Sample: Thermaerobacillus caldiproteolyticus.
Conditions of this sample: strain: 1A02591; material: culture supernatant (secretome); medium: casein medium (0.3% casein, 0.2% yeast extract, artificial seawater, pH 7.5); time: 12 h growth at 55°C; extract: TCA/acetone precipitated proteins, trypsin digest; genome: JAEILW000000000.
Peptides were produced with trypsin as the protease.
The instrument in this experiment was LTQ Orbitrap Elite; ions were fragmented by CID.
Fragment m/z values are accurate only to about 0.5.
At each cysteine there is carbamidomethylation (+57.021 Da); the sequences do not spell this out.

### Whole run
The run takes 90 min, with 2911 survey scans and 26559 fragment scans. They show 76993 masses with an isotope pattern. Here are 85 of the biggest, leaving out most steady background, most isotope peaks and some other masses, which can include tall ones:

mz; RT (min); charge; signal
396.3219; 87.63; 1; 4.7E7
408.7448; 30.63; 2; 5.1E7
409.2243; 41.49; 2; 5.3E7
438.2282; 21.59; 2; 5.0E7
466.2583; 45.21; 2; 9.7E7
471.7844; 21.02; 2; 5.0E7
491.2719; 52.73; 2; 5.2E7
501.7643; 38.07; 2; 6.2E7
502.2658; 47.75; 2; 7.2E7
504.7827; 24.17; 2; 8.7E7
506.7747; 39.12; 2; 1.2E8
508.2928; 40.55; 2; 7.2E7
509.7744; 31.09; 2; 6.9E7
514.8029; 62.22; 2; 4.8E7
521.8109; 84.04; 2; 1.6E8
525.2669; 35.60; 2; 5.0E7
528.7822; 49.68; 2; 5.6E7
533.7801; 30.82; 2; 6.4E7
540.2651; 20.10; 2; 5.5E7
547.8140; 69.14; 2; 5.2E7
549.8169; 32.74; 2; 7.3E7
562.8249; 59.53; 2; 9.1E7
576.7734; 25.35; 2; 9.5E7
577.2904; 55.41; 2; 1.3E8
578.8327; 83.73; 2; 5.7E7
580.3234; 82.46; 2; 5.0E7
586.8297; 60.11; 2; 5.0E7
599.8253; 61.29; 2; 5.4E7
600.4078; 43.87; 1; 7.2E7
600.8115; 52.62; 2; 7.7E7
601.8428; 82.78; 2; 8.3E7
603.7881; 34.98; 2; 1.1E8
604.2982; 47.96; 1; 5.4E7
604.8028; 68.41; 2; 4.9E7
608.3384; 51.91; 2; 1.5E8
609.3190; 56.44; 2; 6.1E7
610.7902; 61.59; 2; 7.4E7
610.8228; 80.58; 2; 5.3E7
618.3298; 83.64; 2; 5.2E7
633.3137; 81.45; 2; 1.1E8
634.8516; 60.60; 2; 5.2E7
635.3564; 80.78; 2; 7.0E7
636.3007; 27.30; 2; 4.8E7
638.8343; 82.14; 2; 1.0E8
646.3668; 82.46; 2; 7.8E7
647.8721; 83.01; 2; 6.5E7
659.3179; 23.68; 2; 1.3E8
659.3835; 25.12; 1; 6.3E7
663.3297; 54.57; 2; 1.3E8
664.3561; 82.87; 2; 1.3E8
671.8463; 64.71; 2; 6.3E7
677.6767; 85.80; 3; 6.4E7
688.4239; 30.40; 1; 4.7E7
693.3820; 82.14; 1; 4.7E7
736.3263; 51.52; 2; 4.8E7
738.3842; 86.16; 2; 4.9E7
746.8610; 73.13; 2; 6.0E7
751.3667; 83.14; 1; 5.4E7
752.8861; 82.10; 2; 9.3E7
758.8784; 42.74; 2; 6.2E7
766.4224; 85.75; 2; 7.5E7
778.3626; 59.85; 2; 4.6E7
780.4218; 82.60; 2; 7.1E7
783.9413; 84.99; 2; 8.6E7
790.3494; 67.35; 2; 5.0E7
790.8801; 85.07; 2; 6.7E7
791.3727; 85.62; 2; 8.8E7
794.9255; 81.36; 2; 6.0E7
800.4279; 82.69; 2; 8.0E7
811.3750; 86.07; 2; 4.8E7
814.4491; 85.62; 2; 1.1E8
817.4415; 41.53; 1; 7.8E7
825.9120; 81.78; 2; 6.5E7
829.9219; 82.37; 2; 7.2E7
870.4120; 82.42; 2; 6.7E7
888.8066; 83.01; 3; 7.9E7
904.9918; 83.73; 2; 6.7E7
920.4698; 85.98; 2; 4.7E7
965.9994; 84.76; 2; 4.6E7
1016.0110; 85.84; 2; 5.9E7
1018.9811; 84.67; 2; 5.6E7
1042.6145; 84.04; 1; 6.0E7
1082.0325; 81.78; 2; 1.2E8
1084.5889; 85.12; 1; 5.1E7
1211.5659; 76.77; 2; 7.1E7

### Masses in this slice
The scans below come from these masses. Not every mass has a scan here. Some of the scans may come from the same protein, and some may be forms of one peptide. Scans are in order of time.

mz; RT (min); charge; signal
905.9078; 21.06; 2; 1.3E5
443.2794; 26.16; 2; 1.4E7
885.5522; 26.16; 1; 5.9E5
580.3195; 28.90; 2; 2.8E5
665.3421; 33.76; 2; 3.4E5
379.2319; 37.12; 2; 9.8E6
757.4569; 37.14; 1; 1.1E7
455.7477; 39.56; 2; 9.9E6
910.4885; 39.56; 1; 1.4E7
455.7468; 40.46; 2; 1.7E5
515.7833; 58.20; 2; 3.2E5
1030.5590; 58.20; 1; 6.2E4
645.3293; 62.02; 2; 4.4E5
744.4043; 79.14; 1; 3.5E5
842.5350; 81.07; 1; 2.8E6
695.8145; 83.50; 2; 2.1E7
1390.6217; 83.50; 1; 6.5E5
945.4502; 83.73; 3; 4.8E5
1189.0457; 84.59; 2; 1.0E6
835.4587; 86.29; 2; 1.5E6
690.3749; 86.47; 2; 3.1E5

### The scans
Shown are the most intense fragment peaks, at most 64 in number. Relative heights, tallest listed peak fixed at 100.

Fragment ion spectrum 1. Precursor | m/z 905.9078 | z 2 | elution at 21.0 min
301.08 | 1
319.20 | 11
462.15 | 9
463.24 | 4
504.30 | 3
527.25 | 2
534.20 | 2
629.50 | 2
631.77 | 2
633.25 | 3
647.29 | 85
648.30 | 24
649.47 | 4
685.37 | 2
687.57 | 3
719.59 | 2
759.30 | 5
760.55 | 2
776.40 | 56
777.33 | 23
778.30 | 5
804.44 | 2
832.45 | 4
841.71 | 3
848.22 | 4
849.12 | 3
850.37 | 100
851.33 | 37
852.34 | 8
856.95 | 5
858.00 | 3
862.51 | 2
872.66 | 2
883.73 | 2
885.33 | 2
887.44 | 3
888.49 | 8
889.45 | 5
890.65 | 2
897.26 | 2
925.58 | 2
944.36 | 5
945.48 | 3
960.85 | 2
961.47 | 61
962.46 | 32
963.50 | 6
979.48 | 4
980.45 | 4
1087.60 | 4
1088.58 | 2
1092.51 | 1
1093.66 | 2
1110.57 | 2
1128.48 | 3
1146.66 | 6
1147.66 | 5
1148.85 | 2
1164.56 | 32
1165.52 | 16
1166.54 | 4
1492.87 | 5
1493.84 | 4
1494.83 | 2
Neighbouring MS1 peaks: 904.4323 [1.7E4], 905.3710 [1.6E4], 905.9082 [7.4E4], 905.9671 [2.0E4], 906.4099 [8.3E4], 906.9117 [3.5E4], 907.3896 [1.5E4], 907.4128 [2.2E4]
Interpretation: none found

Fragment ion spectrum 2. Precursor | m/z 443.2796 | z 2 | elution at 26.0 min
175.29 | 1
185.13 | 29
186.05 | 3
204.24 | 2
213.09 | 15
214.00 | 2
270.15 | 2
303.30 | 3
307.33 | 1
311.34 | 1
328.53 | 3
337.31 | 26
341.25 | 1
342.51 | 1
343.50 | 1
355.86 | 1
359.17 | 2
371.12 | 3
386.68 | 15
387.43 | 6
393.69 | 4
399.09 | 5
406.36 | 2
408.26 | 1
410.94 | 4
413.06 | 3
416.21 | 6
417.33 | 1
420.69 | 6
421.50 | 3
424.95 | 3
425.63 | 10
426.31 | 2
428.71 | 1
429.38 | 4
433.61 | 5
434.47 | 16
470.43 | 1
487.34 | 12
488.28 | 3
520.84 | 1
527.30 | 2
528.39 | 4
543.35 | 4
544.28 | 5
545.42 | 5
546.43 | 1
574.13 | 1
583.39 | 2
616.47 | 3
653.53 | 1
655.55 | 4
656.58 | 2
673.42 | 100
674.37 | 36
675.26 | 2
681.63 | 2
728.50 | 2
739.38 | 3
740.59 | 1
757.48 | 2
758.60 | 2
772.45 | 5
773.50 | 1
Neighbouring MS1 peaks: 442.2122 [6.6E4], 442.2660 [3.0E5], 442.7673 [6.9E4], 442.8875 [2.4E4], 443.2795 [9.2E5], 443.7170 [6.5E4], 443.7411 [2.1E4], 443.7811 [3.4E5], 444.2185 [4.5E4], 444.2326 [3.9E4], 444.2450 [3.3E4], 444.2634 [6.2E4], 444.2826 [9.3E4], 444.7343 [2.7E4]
Interpretation: IVGEALRK
ID confidence: firm
Protein: Voltage-dependent potassium channel beta subunit (HNR31_002910, A0A7W0BZZ3, Thermaerobacillus caldiproteolyticus)
Fragment assignments: 185.13 a2+ | 213.09 b2+ | 303.30 y2+ | 337.31 y6++ | 386.68 y7++ | 416.21 y3+ | 417.33 y3+ iso1 | 434.47 precursor-H2O++ | 487.34 y4+ | 488.28 y4+ iso1 | 583.39 b6+ | 616.47 y5+ | 673.42 y6+ | 674.37 y6+ iso1 | 739.38 b7+ | 772.45 y7+ | 773.50 y7+ iso1

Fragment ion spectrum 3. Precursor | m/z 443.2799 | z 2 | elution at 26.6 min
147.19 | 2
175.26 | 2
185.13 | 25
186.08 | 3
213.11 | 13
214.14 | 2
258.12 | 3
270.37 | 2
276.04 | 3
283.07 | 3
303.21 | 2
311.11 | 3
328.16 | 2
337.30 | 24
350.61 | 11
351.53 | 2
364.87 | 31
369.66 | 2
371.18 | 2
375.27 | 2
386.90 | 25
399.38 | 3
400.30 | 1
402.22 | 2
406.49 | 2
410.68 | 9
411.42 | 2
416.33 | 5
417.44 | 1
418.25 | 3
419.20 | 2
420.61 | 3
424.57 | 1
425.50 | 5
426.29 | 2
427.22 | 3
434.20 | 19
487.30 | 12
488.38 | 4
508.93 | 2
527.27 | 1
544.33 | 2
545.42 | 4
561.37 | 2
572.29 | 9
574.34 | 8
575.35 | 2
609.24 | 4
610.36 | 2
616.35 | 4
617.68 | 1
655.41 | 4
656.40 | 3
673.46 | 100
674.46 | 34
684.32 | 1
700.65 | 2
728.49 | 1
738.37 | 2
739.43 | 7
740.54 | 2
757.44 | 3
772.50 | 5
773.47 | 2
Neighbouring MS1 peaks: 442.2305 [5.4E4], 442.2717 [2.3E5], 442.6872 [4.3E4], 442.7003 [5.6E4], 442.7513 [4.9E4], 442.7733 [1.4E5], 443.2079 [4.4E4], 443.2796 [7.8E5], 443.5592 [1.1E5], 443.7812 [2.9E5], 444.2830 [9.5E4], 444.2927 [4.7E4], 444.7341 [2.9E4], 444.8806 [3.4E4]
The same precursor as scan 2. Shared peaks include that scan's y2+, y3+, y4+, y5+, y6+, y6++, y7+ and y7++.
Interpretation: IVGEALRK
ID confidence: firm
Protein: Voltage-dependent potassium channel beta subunit (HNR31_002910, A0A7W0BZZ3, Thermaerobacillus caldiproteolyticus)
Fragment assignments: 185.13 a2+ | 213.11 b2+ | 303.21 y2+ | 337.30 y6++ | 386.90 y7++ | 416.33 y3+ | 417.44 y3+ iso1 | 434.20 precursor-H2O++ | 487.30 y4+ | 488.38 y4+ iso1 | 616.35 y5+ | 655.41 y6-H2O+ | 673.46 y6+ | 674.46 y6+ iso1 | 739.43 b7+ | 740.54 b7+ iso1 | 772.50 y7+ | 773.47 y7+ iso1

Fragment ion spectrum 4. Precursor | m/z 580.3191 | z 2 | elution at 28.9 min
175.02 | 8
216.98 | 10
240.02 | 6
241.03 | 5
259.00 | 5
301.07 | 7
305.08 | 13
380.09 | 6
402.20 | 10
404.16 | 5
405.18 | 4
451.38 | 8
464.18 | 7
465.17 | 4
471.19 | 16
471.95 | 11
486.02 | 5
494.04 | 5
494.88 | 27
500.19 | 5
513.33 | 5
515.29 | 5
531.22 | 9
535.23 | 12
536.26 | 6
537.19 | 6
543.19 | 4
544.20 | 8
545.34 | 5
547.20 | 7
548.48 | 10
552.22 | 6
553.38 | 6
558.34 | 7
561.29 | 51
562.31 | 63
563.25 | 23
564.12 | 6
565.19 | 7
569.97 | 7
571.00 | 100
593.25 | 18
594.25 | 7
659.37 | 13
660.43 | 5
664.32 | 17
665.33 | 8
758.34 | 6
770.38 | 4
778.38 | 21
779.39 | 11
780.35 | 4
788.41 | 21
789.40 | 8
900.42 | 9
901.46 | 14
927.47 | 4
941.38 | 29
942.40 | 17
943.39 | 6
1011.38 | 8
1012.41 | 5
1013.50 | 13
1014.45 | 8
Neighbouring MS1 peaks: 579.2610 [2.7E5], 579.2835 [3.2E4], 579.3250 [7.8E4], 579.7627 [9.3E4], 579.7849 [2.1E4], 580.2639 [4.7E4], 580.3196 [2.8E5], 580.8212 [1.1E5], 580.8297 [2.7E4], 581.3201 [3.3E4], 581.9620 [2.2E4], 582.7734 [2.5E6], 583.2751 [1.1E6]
Interpretation: GNSIEKEAAIK
ID confidence: firm
Protein: Voltage-dependent potassium channel beta subunit (HNR31_002910, A0A7W0BZZ3, Thermaerobacillus caldiproteolyticus)
Fragment assignments: 259.00 b3+ | 402.20 y4+ | 451.38 y8++ | 494.88 y9++ | 513.33 y5-H2O+ | 531.22 y5+ | 571.00 precursor-H2O++ | 659.37 y6+ | 660.43 y6+ iso1 | 758.34 b7+ | 770.38 y7-H2O+ | 788.41 y7+ | 789.40 y7+ iso1 | 900.42 b9+ | 901.46 y8+ | 1013.50 b10+ | 1014.45 b10+ iso1

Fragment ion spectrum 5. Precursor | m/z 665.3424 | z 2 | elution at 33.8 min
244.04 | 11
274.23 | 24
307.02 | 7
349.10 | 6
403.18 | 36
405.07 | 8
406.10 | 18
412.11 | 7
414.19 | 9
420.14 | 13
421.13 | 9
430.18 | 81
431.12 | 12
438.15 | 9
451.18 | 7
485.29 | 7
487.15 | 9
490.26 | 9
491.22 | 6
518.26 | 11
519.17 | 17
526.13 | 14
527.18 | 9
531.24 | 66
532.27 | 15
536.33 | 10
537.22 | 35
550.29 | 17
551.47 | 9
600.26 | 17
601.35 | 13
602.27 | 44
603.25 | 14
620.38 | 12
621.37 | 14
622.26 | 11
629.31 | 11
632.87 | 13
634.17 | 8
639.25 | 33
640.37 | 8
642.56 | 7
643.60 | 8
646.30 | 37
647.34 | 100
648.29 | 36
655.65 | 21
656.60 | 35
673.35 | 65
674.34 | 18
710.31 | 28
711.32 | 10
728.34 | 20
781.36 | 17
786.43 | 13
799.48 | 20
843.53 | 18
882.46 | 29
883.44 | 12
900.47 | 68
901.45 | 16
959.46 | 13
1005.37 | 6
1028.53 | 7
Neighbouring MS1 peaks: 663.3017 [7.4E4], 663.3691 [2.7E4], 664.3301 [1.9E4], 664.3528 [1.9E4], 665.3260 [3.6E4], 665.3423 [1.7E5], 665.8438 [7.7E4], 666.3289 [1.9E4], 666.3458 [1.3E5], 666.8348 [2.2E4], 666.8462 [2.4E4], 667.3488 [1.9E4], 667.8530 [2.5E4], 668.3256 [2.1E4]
Interpretation: ETAQGGLAATPTGR
ID confidence: firm
Protein: L-serine dehydratase (HNR31_000800, A0A7W0BXX5, Thermaerobacillus caldiproteolyticus)
Fragment assignments: 412.11 b4-H2O+ | 430.18 y4+ or b4+ | 487.15 b5+ | 526.13 b6-H2O+ | 531.24 y5+ | 532.27 y5+ iso1 | 550.29 y12++ | 602.27 y6+ | 603.25 y6+ iso1 | 629.31 a7+ | 639.25 b7-H2O+ | 640.37 b7-H2O+ iso1 | 656.60 precursor-H2O++ | 673.35 y7+ | 674.34 y7+ iso1 | 710.31 b8-H2O+ | 728.34 b8+ | 781.36 b9-H2O+ | 786.43 y8+ | 799.48 b9+ | 843.53 y9+ | 882.46 b10-H2O+ or y10-H2O+ | 900.47 y10+ | 901.45 y10+ iso1 | 1028.53 y11+

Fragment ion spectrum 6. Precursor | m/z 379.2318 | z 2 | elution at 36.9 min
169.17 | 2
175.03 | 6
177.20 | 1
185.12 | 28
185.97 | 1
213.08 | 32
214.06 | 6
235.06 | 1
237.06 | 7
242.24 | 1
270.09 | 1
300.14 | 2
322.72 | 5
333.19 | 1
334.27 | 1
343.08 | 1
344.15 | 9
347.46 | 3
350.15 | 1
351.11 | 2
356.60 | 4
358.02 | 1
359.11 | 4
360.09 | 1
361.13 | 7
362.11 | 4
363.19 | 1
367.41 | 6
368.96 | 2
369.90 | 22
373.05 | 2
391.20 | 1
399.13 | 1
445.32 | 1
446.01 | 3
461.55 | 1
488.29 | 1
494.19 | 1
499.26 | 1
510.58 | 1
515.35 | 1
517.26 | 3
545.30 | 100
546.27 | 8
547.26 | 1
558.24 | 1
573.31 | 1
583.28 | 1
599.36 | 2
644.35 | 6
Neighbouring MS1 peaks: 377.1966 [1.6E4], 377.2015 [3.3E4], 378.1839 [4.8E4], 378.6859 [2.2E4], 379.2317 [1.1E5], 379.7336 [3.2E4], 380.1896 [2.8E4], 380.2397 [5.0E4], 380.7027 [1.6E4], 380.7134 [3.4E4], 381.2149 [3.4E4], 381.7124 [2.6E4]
Compared with scan 2, this peptide measures about 128.10 Da lighter. The peaks in common include that scan's b2+. Shifted by that mass, divided by the ion's charge: that scan's y2+ to 175.03 (y1+ here), y4+ to 359.11 (y3+ here), y6+ to 545.30 (y5+ here), y7+ to 644.35 (y6+ here), y7++ to 322.72 (y6++ here).
Interpretation: IVGEALR
ID confidence: good
Protein: Voltage-dependent potassium channel beta subunit (HNR31_002910, A0A7W0BZZ3, Thermaerobacillus caldiproteolyticus)
Fragment assignments: 175.03 y1+ | 185.12 a2+ | 213.08 b2+ | 322.72 y6++ | 359.11 y3+ | 360.09 y3+ iso1 | 369.90 precursor-H2O++ | 545.30 y5+ | 546.27 y5+ iso1 | 644.35 y6+

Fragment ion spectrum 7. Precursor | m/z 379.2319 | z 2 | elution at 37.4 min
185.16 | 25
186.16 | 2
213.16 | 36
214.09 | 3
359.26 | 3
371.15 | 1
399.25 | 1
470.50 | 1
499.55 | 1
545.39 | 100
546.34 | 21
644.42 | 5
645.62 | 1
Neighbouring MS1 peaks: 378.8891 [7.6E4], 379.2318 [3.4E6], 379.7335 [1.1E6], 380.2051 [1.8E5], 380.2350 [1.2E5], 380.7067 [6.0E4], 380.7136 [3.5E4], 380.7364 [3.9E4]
Same precursor as scan 6. The peaks in common include that scan's b2+, y3+, y5+ and y6+.
Interpretation: IVGEALR
ID confidence: firm
Protein: Voltage-dependent potassium channel beta subunit (HNR31_002910, A0A7W0BZZ3, Thermaerobacillus caldiproteolyticus)
Fragment assignments: 185.16 a2+ | 213.16 b2+ | 359.26 y3+ | 399.25 b4+ | 545.39 y5+ | 546.34 y5+ iso1 | 644.42 y6+ | 645.62 y6+ iso1

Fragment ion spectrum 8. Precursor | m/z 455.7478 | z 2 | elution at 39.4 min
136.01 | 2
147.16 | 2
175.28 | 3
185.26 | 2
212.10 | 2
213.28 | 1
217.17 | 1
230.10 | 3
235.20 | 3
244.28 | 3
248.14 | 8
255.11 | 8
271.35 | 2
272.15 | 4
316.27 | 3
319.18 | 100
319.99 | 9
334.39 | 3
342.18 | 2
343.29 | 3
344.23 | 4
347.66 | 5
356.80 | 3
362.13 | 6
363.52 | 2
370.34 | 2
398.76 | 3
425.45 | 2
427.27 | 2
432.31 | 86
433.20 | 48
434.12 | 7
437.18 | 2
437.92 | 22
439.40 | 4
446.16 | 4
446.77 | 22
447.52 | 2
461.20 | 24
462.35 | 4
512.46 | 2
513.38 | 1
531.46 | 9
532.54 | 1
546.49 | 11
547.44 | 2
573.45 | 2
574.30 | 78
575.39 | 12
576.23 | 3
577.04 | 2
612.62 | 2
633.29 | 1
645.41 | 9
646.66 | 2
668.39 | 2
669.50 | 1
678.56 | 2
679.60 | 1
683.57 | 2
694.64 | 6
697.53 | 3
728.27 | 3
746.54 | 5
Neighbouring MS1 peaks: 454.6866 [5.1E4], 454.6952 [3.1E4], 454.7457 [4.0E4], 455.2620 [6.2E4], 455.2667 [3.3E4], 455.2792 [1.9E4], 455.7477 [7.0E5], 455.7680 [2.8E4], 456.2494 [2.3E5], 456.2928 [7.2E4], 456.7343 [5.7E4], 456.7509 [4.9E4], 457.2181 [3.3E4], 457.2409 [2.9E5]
Interpretation: ESYVIATK
ID confidence: firm
Protein: Voltage-dependent potassium channel beta subunit (HNR31_002910, A0A7W0BZZ3, Thermaerobacillus caldiproteolyticus)
Fragment assignments: 136.01 imm Y | 230.10 y2-H2O+ | 248.14 y2+ | 319.18 y3+ | 362.13 b3-H2O+ | 432.31 y4+ | 446.77 precursor-H2O++ | 461.20 b4-H2O+ | 462.35 b4-H2O+ iso1 | 531.46 y5+ | 532.54 y5+ iso1 | 574.30 b5-H2O+ | 575.39 b5-H2O+ iso1 | 645.41 b6-H2O+

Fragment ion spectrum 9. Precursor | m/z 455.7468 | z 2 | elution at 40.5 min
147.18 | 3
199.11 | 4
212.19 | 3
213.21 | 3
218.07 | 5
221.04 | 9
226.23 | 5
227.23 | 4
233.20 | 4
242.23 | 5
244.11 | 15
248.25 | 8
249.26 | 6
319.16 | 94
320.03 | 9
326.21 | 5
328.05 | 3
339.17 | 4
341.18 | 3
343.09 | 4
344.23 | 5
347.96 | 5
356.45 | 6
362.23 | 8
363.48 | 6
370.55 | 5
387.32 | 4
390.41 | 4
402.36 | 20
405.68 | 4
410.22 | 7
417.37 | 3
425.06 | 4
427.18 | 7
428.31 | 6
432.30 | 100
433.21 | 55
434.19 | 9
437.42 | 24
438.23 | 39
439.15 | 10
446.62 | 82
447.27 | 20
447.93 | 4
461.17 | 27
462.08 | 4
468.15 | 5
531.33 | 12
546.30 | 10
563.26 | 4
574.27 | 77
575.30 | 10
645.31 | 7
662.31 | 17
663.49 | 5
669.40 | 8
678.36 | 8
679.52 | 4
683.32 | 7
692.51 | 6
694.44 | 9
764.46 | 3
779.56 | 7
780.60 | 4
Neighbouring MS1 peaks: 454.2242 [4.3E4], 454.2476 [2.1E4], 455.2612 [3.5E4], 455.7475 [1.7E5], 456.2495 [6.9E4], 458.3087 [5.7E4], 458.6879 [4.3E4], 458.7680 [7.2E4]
Same precursor as scan 8. Recurring here: that scan's y2+, y3+, y4+ and y5+.
Interpretation: ESYVIATK
ID confidence: firm
Protein: Voltage-dependent potassium channel beta subunit (HNR31_002910, A0A7W0BZZ3, Thermaerobacillus caldiproteolyticus)
Fragment assignments: 147.18 y1+ | 199.11 b2-H2O+ | 248.25 y2+ | 319.16 y3+ | 362.23 b3-H2O+ | 432.30 y4+ | 446.62 precursor-H2O++ | 461.17 b4-H2O+ | 462.08 b4-H2O+ iso1 | 531.33 y5+ | 574.27 b5-H2O+ | 575.30 b5-H2O+ iso1 | 645.31 b6-H2O+ | 694.44 y6+

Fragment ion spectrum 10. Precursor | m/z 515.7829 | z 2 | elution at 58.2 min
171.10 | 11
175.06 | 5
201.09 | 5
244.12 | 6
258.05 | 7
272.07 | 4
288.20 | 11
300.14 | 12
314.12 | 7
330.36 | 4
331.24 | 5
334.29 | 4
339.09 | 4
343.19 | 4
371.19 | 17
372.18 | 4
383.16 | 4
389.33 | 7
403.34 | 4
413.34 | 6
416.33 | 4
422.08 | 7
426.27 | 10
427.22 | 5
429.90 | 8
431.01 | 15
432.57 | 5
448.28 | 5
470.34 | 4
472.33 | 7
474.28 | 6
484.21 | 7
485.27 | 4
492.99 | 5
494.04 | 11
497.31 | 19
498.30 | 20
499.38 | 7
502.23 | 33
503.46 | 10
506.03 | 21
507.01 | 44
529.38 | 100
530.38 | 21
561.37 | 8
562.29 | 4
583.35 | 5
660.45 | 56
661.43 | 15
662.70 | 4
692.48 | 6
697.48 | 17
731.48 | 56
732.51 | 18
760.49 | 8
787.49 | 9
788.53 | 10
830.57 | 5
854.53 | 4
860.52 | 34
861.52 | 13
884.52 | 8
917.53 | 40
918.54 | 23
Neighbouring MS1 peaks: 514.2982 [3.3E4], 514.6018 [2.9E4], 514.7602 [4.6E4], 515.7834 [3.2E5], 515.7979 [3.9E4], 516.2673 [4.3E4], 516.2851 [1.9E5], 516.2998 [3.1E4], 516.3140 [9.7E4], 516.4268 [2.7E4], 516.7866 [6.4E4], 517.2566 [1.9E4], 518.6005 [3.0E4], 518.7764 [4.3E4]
Interpretation: IGEAMPTALK
ID confidence: firm
Protein: L-serine dehydratase (HNR31_000800, A0A7W0BXX5, Thermaerobacillus caldiproteolyticus)
Fragment assignments: 171.10 b2+ | 300.14 b3+ | 331.24 y3+ | 343.19 a4+ | 371.19 b4+ | 372.18 b4+ iso1 | 431.01 y8++ | 474.28 a5+ | 484.21 b5-H2O+ | 502.23 b5+ | 507.01 precursor-H2O++ | 529.38 y5+ | 530.38 y5+ iso1 | 660.45 y6+ | 661.43 y6+ iso1 | 731.48 y7+ | 732.51 y7+ iso1 | 860.52 y8+ | 861.52 y8+ iso1 | 884.52 b9+ | 917.53 y9+ | 918.54 y9+ iso1

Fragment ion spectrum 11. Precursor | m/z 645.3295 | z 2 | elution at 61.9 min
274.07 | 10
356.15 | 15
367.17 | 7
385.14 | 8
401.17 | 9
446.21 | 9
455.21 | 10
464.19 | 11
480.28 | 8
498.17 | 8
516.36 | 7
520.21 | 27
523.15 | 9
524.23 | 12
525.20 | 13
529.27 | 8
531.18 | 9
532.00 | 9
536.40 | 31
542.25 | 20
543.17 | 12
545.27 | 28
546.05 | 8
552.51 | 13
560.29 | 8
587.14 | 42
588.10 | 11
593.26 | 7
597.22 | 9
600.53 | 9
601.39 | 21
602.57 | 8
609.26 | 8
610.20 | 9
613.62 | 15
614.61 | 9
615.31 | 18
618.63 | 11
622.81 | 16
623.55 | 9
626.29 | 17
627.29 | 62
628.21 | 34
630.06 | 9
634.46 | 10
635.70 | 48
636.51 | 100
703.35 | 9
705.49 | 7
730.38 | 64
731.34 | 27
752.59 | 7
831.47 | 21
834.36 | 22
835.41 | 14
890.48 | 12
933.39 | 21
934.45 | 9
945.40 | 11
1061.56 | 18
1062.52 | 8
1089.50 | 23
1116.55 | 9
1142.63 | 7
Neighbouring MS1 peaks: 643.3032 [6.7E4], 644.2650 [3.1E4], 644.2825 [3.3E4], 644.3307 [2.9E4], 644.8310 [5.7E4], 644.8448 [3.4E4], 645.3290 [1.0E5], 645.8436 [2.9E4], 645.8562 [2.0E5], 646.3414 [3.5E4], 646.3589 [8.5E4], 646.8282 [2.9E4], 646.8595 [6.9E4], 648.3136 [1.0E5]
Interpretation: NLQVMEQAVEK at M+1
ID confidence: good
Protein: L-serine dehydratase (HNR31_000800, A0A7W0BXX5, Thermaerobacillus caldiproteolyticus)
Fragment assignments: 356.15 b3+ | 446.21 y4+ | 455.21 b4+ | 635.70 precursor-H2O++ | 703.35 y6+ | 834.36 y7+ | 835.41 y7+ iso1 | 933.39 y8+ | 934.45 y8+ iso1 | 1061.56 y9+ | 1062.52 y9+ iso1 | 1142.63 b10+

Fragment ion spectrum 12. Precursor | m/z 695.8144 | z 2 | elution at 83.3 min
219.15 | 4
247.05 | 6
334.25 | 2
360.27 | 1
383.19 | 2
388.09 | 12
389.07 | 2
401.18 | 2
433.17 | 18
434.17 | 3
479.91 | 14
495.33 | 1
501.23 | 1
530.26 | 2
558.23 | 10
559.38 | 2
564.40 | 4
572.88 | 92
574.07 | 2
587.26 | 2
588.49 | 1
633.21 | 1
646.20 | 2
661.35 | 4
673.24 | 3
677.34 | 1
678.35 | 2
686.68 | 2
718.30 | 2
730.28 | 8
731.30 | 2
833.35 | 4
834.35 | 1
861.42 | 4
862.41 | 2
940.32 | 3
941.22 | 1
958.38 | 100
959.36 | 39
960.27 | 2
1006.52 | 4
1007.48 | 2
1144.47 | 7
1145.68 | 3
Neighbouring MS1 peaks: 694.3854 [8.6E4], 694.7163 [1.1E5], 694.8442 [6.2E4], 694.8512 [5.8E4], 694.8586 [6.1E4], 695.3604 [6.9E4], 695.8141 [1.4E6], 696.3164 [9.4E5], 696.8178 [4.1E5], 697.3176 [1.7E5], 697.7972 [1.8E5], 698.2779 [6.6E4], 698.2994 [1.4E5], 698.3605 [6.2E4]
Interpretation: VFWPMGDGPNDR
ID confidence: firm
Protein: Voltage-dependent potassium channel beta subunit (HNR31_002910, A0A7W0BZZ3, Thermaerobacillus caldiproteolyticus)
Fragment assignments: 219.15 a2+ | 247.05 b2+ | 433.17 b3+ | 434.17 b3+ iso1 | 479.91 y9++ | 501.23 y4+ | 530.26 b4+ | 558.23 y5+ | 559.38 y5+ iso1 | 572.88 y10++ | 661.35 b5+ | 673.24 y6+ | 718.30 b6+ | 730.28 y7+ | 731.30 y7+ iso1 | 833.35 b7+ | 834.35 b7+ iso1 | 861.42 y8+ | 940.32 y9-H2O+ | 941.22 y9-H2O+ iso1 | 958.38 y9+ | 959.36 y9+ iso1 | 1144.47 y10+

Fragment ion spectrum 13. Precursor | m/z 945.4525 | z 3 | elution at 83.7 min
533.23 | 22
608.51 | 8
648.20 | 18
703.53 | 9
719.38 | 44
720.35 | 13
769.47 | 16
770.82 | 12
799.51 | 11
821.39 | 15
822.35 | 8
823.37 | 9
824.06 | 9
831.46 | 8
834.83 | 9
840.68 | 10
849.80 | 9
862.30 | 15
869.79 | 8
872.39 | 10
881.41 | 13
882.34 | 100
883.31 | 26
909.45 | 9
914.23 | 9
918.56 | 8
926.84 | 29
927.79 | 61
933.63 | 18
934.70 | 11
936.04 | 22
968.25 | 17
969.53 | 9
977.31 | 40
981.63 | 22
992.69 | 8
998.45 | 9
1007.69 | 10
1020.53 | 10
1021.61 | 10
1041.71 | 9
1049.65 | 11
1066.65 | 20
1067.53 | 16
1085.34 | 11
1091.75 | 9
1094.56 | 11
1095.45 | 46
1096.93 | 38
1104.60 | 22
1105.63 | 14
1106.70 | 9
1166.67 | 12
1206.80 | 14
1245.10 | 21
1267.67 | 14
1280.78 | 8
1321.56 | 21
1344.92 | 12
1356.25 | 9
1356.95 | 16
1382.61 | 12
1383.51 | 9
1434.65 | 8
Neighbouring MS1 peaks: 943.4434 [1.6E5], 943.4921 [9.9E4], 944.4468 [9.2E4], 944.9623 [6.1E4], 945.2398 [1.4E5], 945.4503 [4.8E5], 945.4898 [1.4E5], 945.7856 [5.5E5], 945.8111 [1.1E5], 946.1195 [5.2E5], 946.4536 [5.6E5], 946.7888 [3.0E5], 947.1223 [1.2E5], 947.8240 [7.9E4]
Interpretation: TIDKAYELGINSFDTANVYAN[Deamidated]GEAEK
ID confidence: good
Protein: Voltage-dependent potassium channel beta subunit (HNR31_002910, A0A7W0BZZ3, Thermaerobacillus caldiproteolyticus)
Fragment assignments: 533.23 y5+ | 648.20 y6+ | 719.38 y7+ | 720.35 y7+ iso1 | 821.39 b7+ | 822.35 b7+ iso1 | 834.83 b15++ | 882.34 y8+ | 883.31 y8+ iso1 | 918.56 b17-H2O++ | 927.79 b17++ | 977.31 b18++ | 1007.69 y19++ | 1049.65 b19-H2O++ | 1095.45 y10+ | 1104.60 b10+ | 1105.63 b10+ iso1 | 1166.67 y11+ | 1267.67 y12+ | 1344.92 b25++ | 1382.61 y13+ | 1383.51 y13+ iso1

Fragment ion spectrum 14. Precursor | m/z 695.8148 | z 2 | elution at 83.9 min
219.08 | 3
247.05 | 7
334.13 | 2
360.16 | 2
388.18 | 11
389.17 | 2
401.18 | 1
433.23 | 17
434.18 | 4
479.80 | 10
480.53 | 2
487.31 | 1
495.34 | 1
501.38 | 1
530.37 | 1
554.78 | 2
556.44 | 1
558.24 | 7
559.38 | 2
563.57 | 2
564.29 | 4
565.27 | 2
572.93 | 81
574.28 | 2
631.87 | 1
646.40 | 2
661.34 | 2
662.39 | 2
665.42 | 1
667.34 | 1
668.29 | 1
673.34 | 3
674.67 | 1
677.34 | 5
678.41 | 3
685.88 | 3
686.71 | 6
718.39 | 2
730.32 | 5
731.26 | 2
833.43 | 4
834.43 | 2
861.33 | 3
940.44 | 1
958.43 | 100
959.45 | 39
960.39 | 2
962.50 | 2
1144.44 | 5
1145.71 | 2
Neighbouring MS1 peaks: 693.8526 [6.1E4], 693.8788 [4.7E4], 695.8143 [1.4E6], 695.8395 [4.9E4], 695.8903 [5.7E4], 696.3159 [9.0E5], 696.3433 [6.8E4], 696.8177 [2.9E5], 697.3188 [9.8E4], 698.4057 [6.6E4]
The same precursor as scan 12. Recurring here: that scan's y5+, y6+, y7+, y8+, y9+, y9++, y10+ and y10++.
Interpretation: VFWPMGDGPNDR
ID confidence: firm
Protein: Voltage-dependent potassium channel beta subunit (HNR31_002910, A0A7W0BZZ3, Thermaerobacillus caldiproteolyticus)
Fragment assignments: 219.08 a2+ | 247.05 b2+ | 433.23 b3+ | 434.18 b3+ iso1 | 479.80 y9++ | 558.24 y5+ | 559.38 y5+ iso1 | 572.93 y10++ | 646.40 y11++ | 661.34 b5+ | 673.34 y6+ | 718.39 b6+ | 730.32 y7+ | 731.26 y7+ iso1 | 833.43 b7+ | 834.43 b7+ iso1 | 861.33 y8+ | 958.43 y9+ | 959.45 y9+ iso1 | 1144.44 y10+

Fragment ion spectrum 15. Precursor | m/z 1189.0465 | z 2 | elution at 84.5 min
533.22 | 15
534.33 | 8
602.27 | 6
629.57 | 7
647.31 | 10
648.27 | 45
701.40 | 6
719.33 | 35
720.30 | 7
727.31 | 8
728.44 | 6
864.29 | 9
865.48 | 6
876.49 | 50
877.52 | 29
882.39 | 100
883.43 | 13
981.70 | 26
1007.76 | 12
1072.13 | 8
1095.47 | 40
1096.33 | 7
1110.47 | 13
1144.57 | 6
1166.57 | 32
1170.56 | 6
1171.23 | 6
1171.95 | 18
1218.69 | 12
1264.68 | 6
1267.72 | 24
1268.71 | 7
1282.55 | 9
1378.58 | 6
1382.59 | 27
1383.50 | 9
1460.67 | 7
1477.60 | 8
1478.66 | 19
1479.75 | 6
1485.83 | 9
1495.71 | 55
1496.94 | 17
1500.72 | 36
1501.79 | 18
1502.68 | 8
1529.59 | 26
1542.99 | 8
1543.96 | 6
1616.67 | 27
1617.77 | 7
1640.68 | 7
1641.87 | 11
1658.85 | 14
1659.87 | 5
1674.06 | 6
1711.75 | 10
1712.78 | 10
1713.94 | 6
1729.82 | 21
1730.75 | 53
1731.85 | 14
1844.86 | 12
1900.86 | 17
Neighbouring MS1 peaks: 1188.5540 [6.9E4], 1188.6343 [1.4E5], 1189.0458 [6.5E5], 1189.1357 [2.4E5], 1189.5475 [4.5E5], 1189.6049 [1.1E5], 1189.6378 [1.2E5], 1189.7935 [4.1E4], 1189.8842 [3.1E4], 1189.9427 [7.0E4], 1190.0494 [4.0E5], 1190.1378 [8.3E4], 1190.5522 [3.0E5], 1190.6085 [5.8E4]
Compared with scan 13, this peptide measures about 457.26 Da lighter. The peaks in common include scan 13's y6+, y7+, y8+, y10+, y11+, y12+, y13+ and y19++. Shifted by that mass: scan 13's b10+ to 647.31 (b6+ here).
Interpretation: AYELGINSFDTANVYAN[Deamidated]GEAEK
ID confidence: firm
Protein: Voltage-dependent potassium channel beta subunit (HNR31_002910, A0A7W0BZZ3, Thermaerobacillus caldiproteolyticus)
Fragment assignments: 533.22 y5+ | 647.31 b6+ | 648.27 y6+ | 701.40 y7-H2O+ | 719.33 y7+ | 720.30 y7+ iso1 | 864.29 y8-H2O+ | 865.48 y8-H2O+ iso1 | 882.39 y8+ | 883.43 y8+ iso1 | 1007.76 y19++ | 1072.13 y20++ | 1095.47 y10+ | 1096.33 y10+ iso1 | 1110.47 b10+ | 1144.57 y21-H2O++ | 1166.57 y11+ | 1264.68 b12-H2O+ | 1267.72 y12+ | 1268.71 y12+ iso1 | 1282.55 b12+ | 1378.58 b13-H2O+ | 1382.59 y13+ | 1383.50 y13+ iso1 | 1478.66 b14-NH3+ | 1479.75 b14-NH3+ iso1 | 1495.71 b14+ | 1529.59 y14+ | 1616.67 y15+ | 1617.77 y15+ iso1 | 1640.68 b15-H2O+ | 1658.85 b15+ | 1659.87 b15+ iso1 | 1711.75 b16-H2O+ | 1729.82 b16+ | 1730.75 y16+ | 1731.85 y16+ iso1 | 1844.86 b17+ | 1900.86 y18+

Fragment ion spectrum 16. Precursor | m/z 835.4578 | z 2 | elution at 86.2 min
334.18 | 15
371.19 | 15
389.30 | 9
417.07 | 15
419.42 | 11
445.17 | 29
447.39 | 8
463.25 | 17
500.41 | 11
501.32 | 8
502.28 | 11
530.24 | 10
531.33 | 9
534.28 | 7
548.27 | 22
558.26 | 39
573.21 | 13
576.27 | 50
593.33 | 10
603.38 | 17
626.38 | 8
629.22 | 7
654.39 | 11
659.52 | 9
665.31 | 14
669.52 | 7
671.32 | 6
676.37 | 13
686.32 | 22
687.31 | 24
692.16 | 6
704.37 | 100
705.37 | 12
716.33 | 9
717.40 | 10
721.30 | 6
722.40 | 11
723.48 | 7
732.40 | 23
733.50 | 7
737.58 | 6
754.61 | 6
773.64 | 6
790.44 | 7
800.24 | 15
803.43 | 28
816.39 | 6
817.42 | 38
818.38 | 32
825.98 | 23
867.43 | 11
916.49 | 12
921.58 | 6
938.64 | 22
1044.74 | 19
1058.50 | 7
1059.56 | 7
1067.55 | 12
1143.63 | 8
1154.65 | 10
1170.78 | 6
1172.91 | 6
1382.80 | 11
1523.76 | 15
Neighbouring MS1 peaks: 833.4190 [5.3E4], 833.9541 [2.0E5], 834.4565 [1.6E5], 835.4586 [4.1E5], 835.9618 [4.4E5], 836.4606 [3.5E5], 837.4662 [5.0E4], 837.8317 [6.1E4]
Interpretation: NVAELVQLAESQQIK
ID confidence: firm
Protein: L-serine dehydratase (HNR31_000800, A0A7W0BXX5, Thermaerobacillus caldiproteolyticus)
Fragment assignments: 371.19 y3-NH3+ | 603.38 y5+ | 626.38 b6+ | 732.40 y6+ | 733.50 y6+ iso1 | 754.61 b7+ | 803.43 y7+ | 867.43 b8+ | 916.49 y8+ | 921.58 b9-NH3+ | 938.64 b9+ | 1067.55 b10+ | 1143.63 y10+ | 1154.65 b11+ | 1523.76 b14+

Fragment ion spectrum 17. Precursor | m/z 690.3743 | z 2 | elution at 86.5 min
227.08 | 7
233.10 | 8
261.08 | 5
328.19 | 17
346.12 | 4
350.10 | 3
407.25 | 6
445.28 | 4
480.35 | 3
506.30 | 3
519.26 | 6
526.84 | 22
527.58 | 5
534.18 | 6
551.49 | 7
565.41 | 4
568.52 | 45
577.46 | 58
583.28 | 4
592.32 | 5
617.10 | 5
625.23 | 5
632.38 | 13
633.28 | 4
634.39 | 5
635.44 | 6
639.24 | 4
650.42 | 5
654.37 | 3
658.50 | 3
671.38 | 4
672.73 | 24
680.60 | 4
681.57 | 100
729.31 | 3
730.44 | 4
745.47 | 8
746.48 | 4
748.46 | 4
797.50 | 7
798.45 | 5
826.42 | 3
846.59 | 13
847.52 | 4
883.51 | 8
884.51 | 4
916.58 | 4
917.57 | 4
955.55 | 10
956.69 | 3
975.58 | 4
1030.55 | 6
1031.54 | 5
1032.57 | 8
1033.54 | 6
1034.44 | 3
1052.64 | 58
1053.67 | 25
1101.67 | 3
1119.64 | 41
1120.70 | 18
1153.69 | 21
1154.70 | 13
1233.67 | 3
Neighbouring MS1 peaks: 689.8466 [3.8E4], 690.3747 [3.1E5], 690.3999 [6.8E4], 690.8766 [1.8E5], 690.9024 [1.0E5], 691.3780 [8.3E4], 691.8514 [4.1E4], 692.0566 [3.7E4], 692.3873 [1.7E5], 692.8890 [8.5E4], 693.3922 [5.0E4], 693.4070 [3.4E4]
Interpretation: FLSGETILDAVSK
ID confidence: firm
Protein: L-serine dehydratase (HNR31_000800, A0A7W0BXX5, Thermaerobacillus caldiproteolyticus)
Fragment assignments: 233.10 a2+ | 261.08 b2+ | 506.30 a5+ | 519.26 y5+ | 534.18 b5+ | 632.38 y6+ | 633.28 y6+ iso1 | 635.44 b6+ | 681.57 precursor-H2O++ | 730.44 b7-H2O+ | 745.47 y7+ | 746.48 y7+ iso1 | 748.46 b7+ | 846.59 y8+ | 847.52 y8+ iso1 | 975.58 y9+ | 1032.57 y10+ | 1033.54 y10+ iso1 | 1101.67 y11-H2O+ | 1119.64 y11+ | 1120.70 y11+ iso1 | 1233.67 b12+

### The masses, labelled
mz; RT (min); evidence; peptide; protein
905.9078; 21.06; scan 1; not assigned; -
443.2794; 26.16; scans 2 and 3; IVGEALRK; Voltage-dependent potassium channel beta subunit (A0A7W0BZZ3)
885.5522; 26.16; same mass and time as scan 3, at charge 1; IVGEALRK; Voltage-dependent potassium channel beta subunit (A0A7W0BZZ3)
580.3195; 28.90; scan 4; GNSIEKEAAIK; Voltage-dependent potassium channel beta subunit (A0A7W0BZZ3)
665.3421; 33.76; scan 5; ETAQGGLAATPTGR; L-serine dehydratase (A0A7W0BXX5)
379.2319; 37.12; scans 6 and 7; IVGEALR; Voltage-dependent potassium channel beta subunit (A0A7W0BZZ3)
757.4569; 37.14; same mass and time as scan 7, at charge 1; IVGEALR; Voltage-dependent potassium channel beta subunit (A0A7W0BZZ3)
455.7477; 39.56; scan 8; ESYVIATK; Voltage-dependent potassium channel beta subunit (A0A7W0BZZ3)
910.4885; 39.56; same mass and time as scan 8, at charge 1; ESYVIATK; Voltage-dependent potassium channel beta subunit (A0A7W0BZZ3)
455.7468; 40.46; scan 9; ESYVIATK; Voltage-dependent potassium channel beta subunit (A0A7W0BZZ3)
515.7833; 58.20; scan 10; IGEAMPTALK; L-serine dehydratase (A0A7W0BXX5)
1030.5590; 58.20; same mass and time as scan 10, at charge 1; IGEAMPTALK; L-serine dehydratase (A0A7W0BXX5)
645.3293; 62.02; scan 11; NLQVMEQAVEK at M+1; L-serine dehydratase (A0A7W0BXX5)
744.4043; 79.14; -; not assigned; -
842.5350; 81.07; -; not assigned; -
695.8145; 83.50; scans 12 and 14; VFWPMGDGPNDR; Voltage-dependent potassium channel beta subunit (A0A7W0BZZ3)
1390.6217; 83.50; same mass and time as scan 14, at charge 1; VFWPMGDGPNDR; Voltage-dependent potassium channel beta subunit (A0A7W0BZZ3)
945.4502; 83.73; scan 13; TIDKAYELGINSFDTANVYAN[Deamidated]GEAEK; Voltage-dependent potassium channel beta subunit (A0A7W0BZZ3)
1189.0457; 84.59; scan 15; AYELGINSFDTANVYAN[Deamidated]GEAEK; Voltage-dependent potassium channel beta subunit (A0A7W0BZZ3)
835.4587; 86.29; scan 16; NVAELVQLAESQQIK; L-serine dehydratase (A0A7W0BXX5)
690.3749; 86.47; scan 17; FLSGETILDAVSK; L-serine dehydratase (A0A7W0BXX5)

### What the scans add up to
- Scans 2, 3, 4, 6, 7, 8, 9, 12, 13, 14 and 15: 7 peptides of Voltage-dependent potassium channel beta subunit (HNR31_002910, A0A7W0BZZ3, Thermaerobacillus caldiproteolyticus). These scans cover residues 25-69 and 73-92 of its 315 residues.
- Scans 5, 10, 11, 16 and 17: 5 peptides of L-serine dehydratase (HNR31_000800, A0A7W0BXX5, Thermaerobacillus caldiproteolyticus). These scans cover residues 4-18, 45-55, 83-95 and 257-280 of its 295 residues.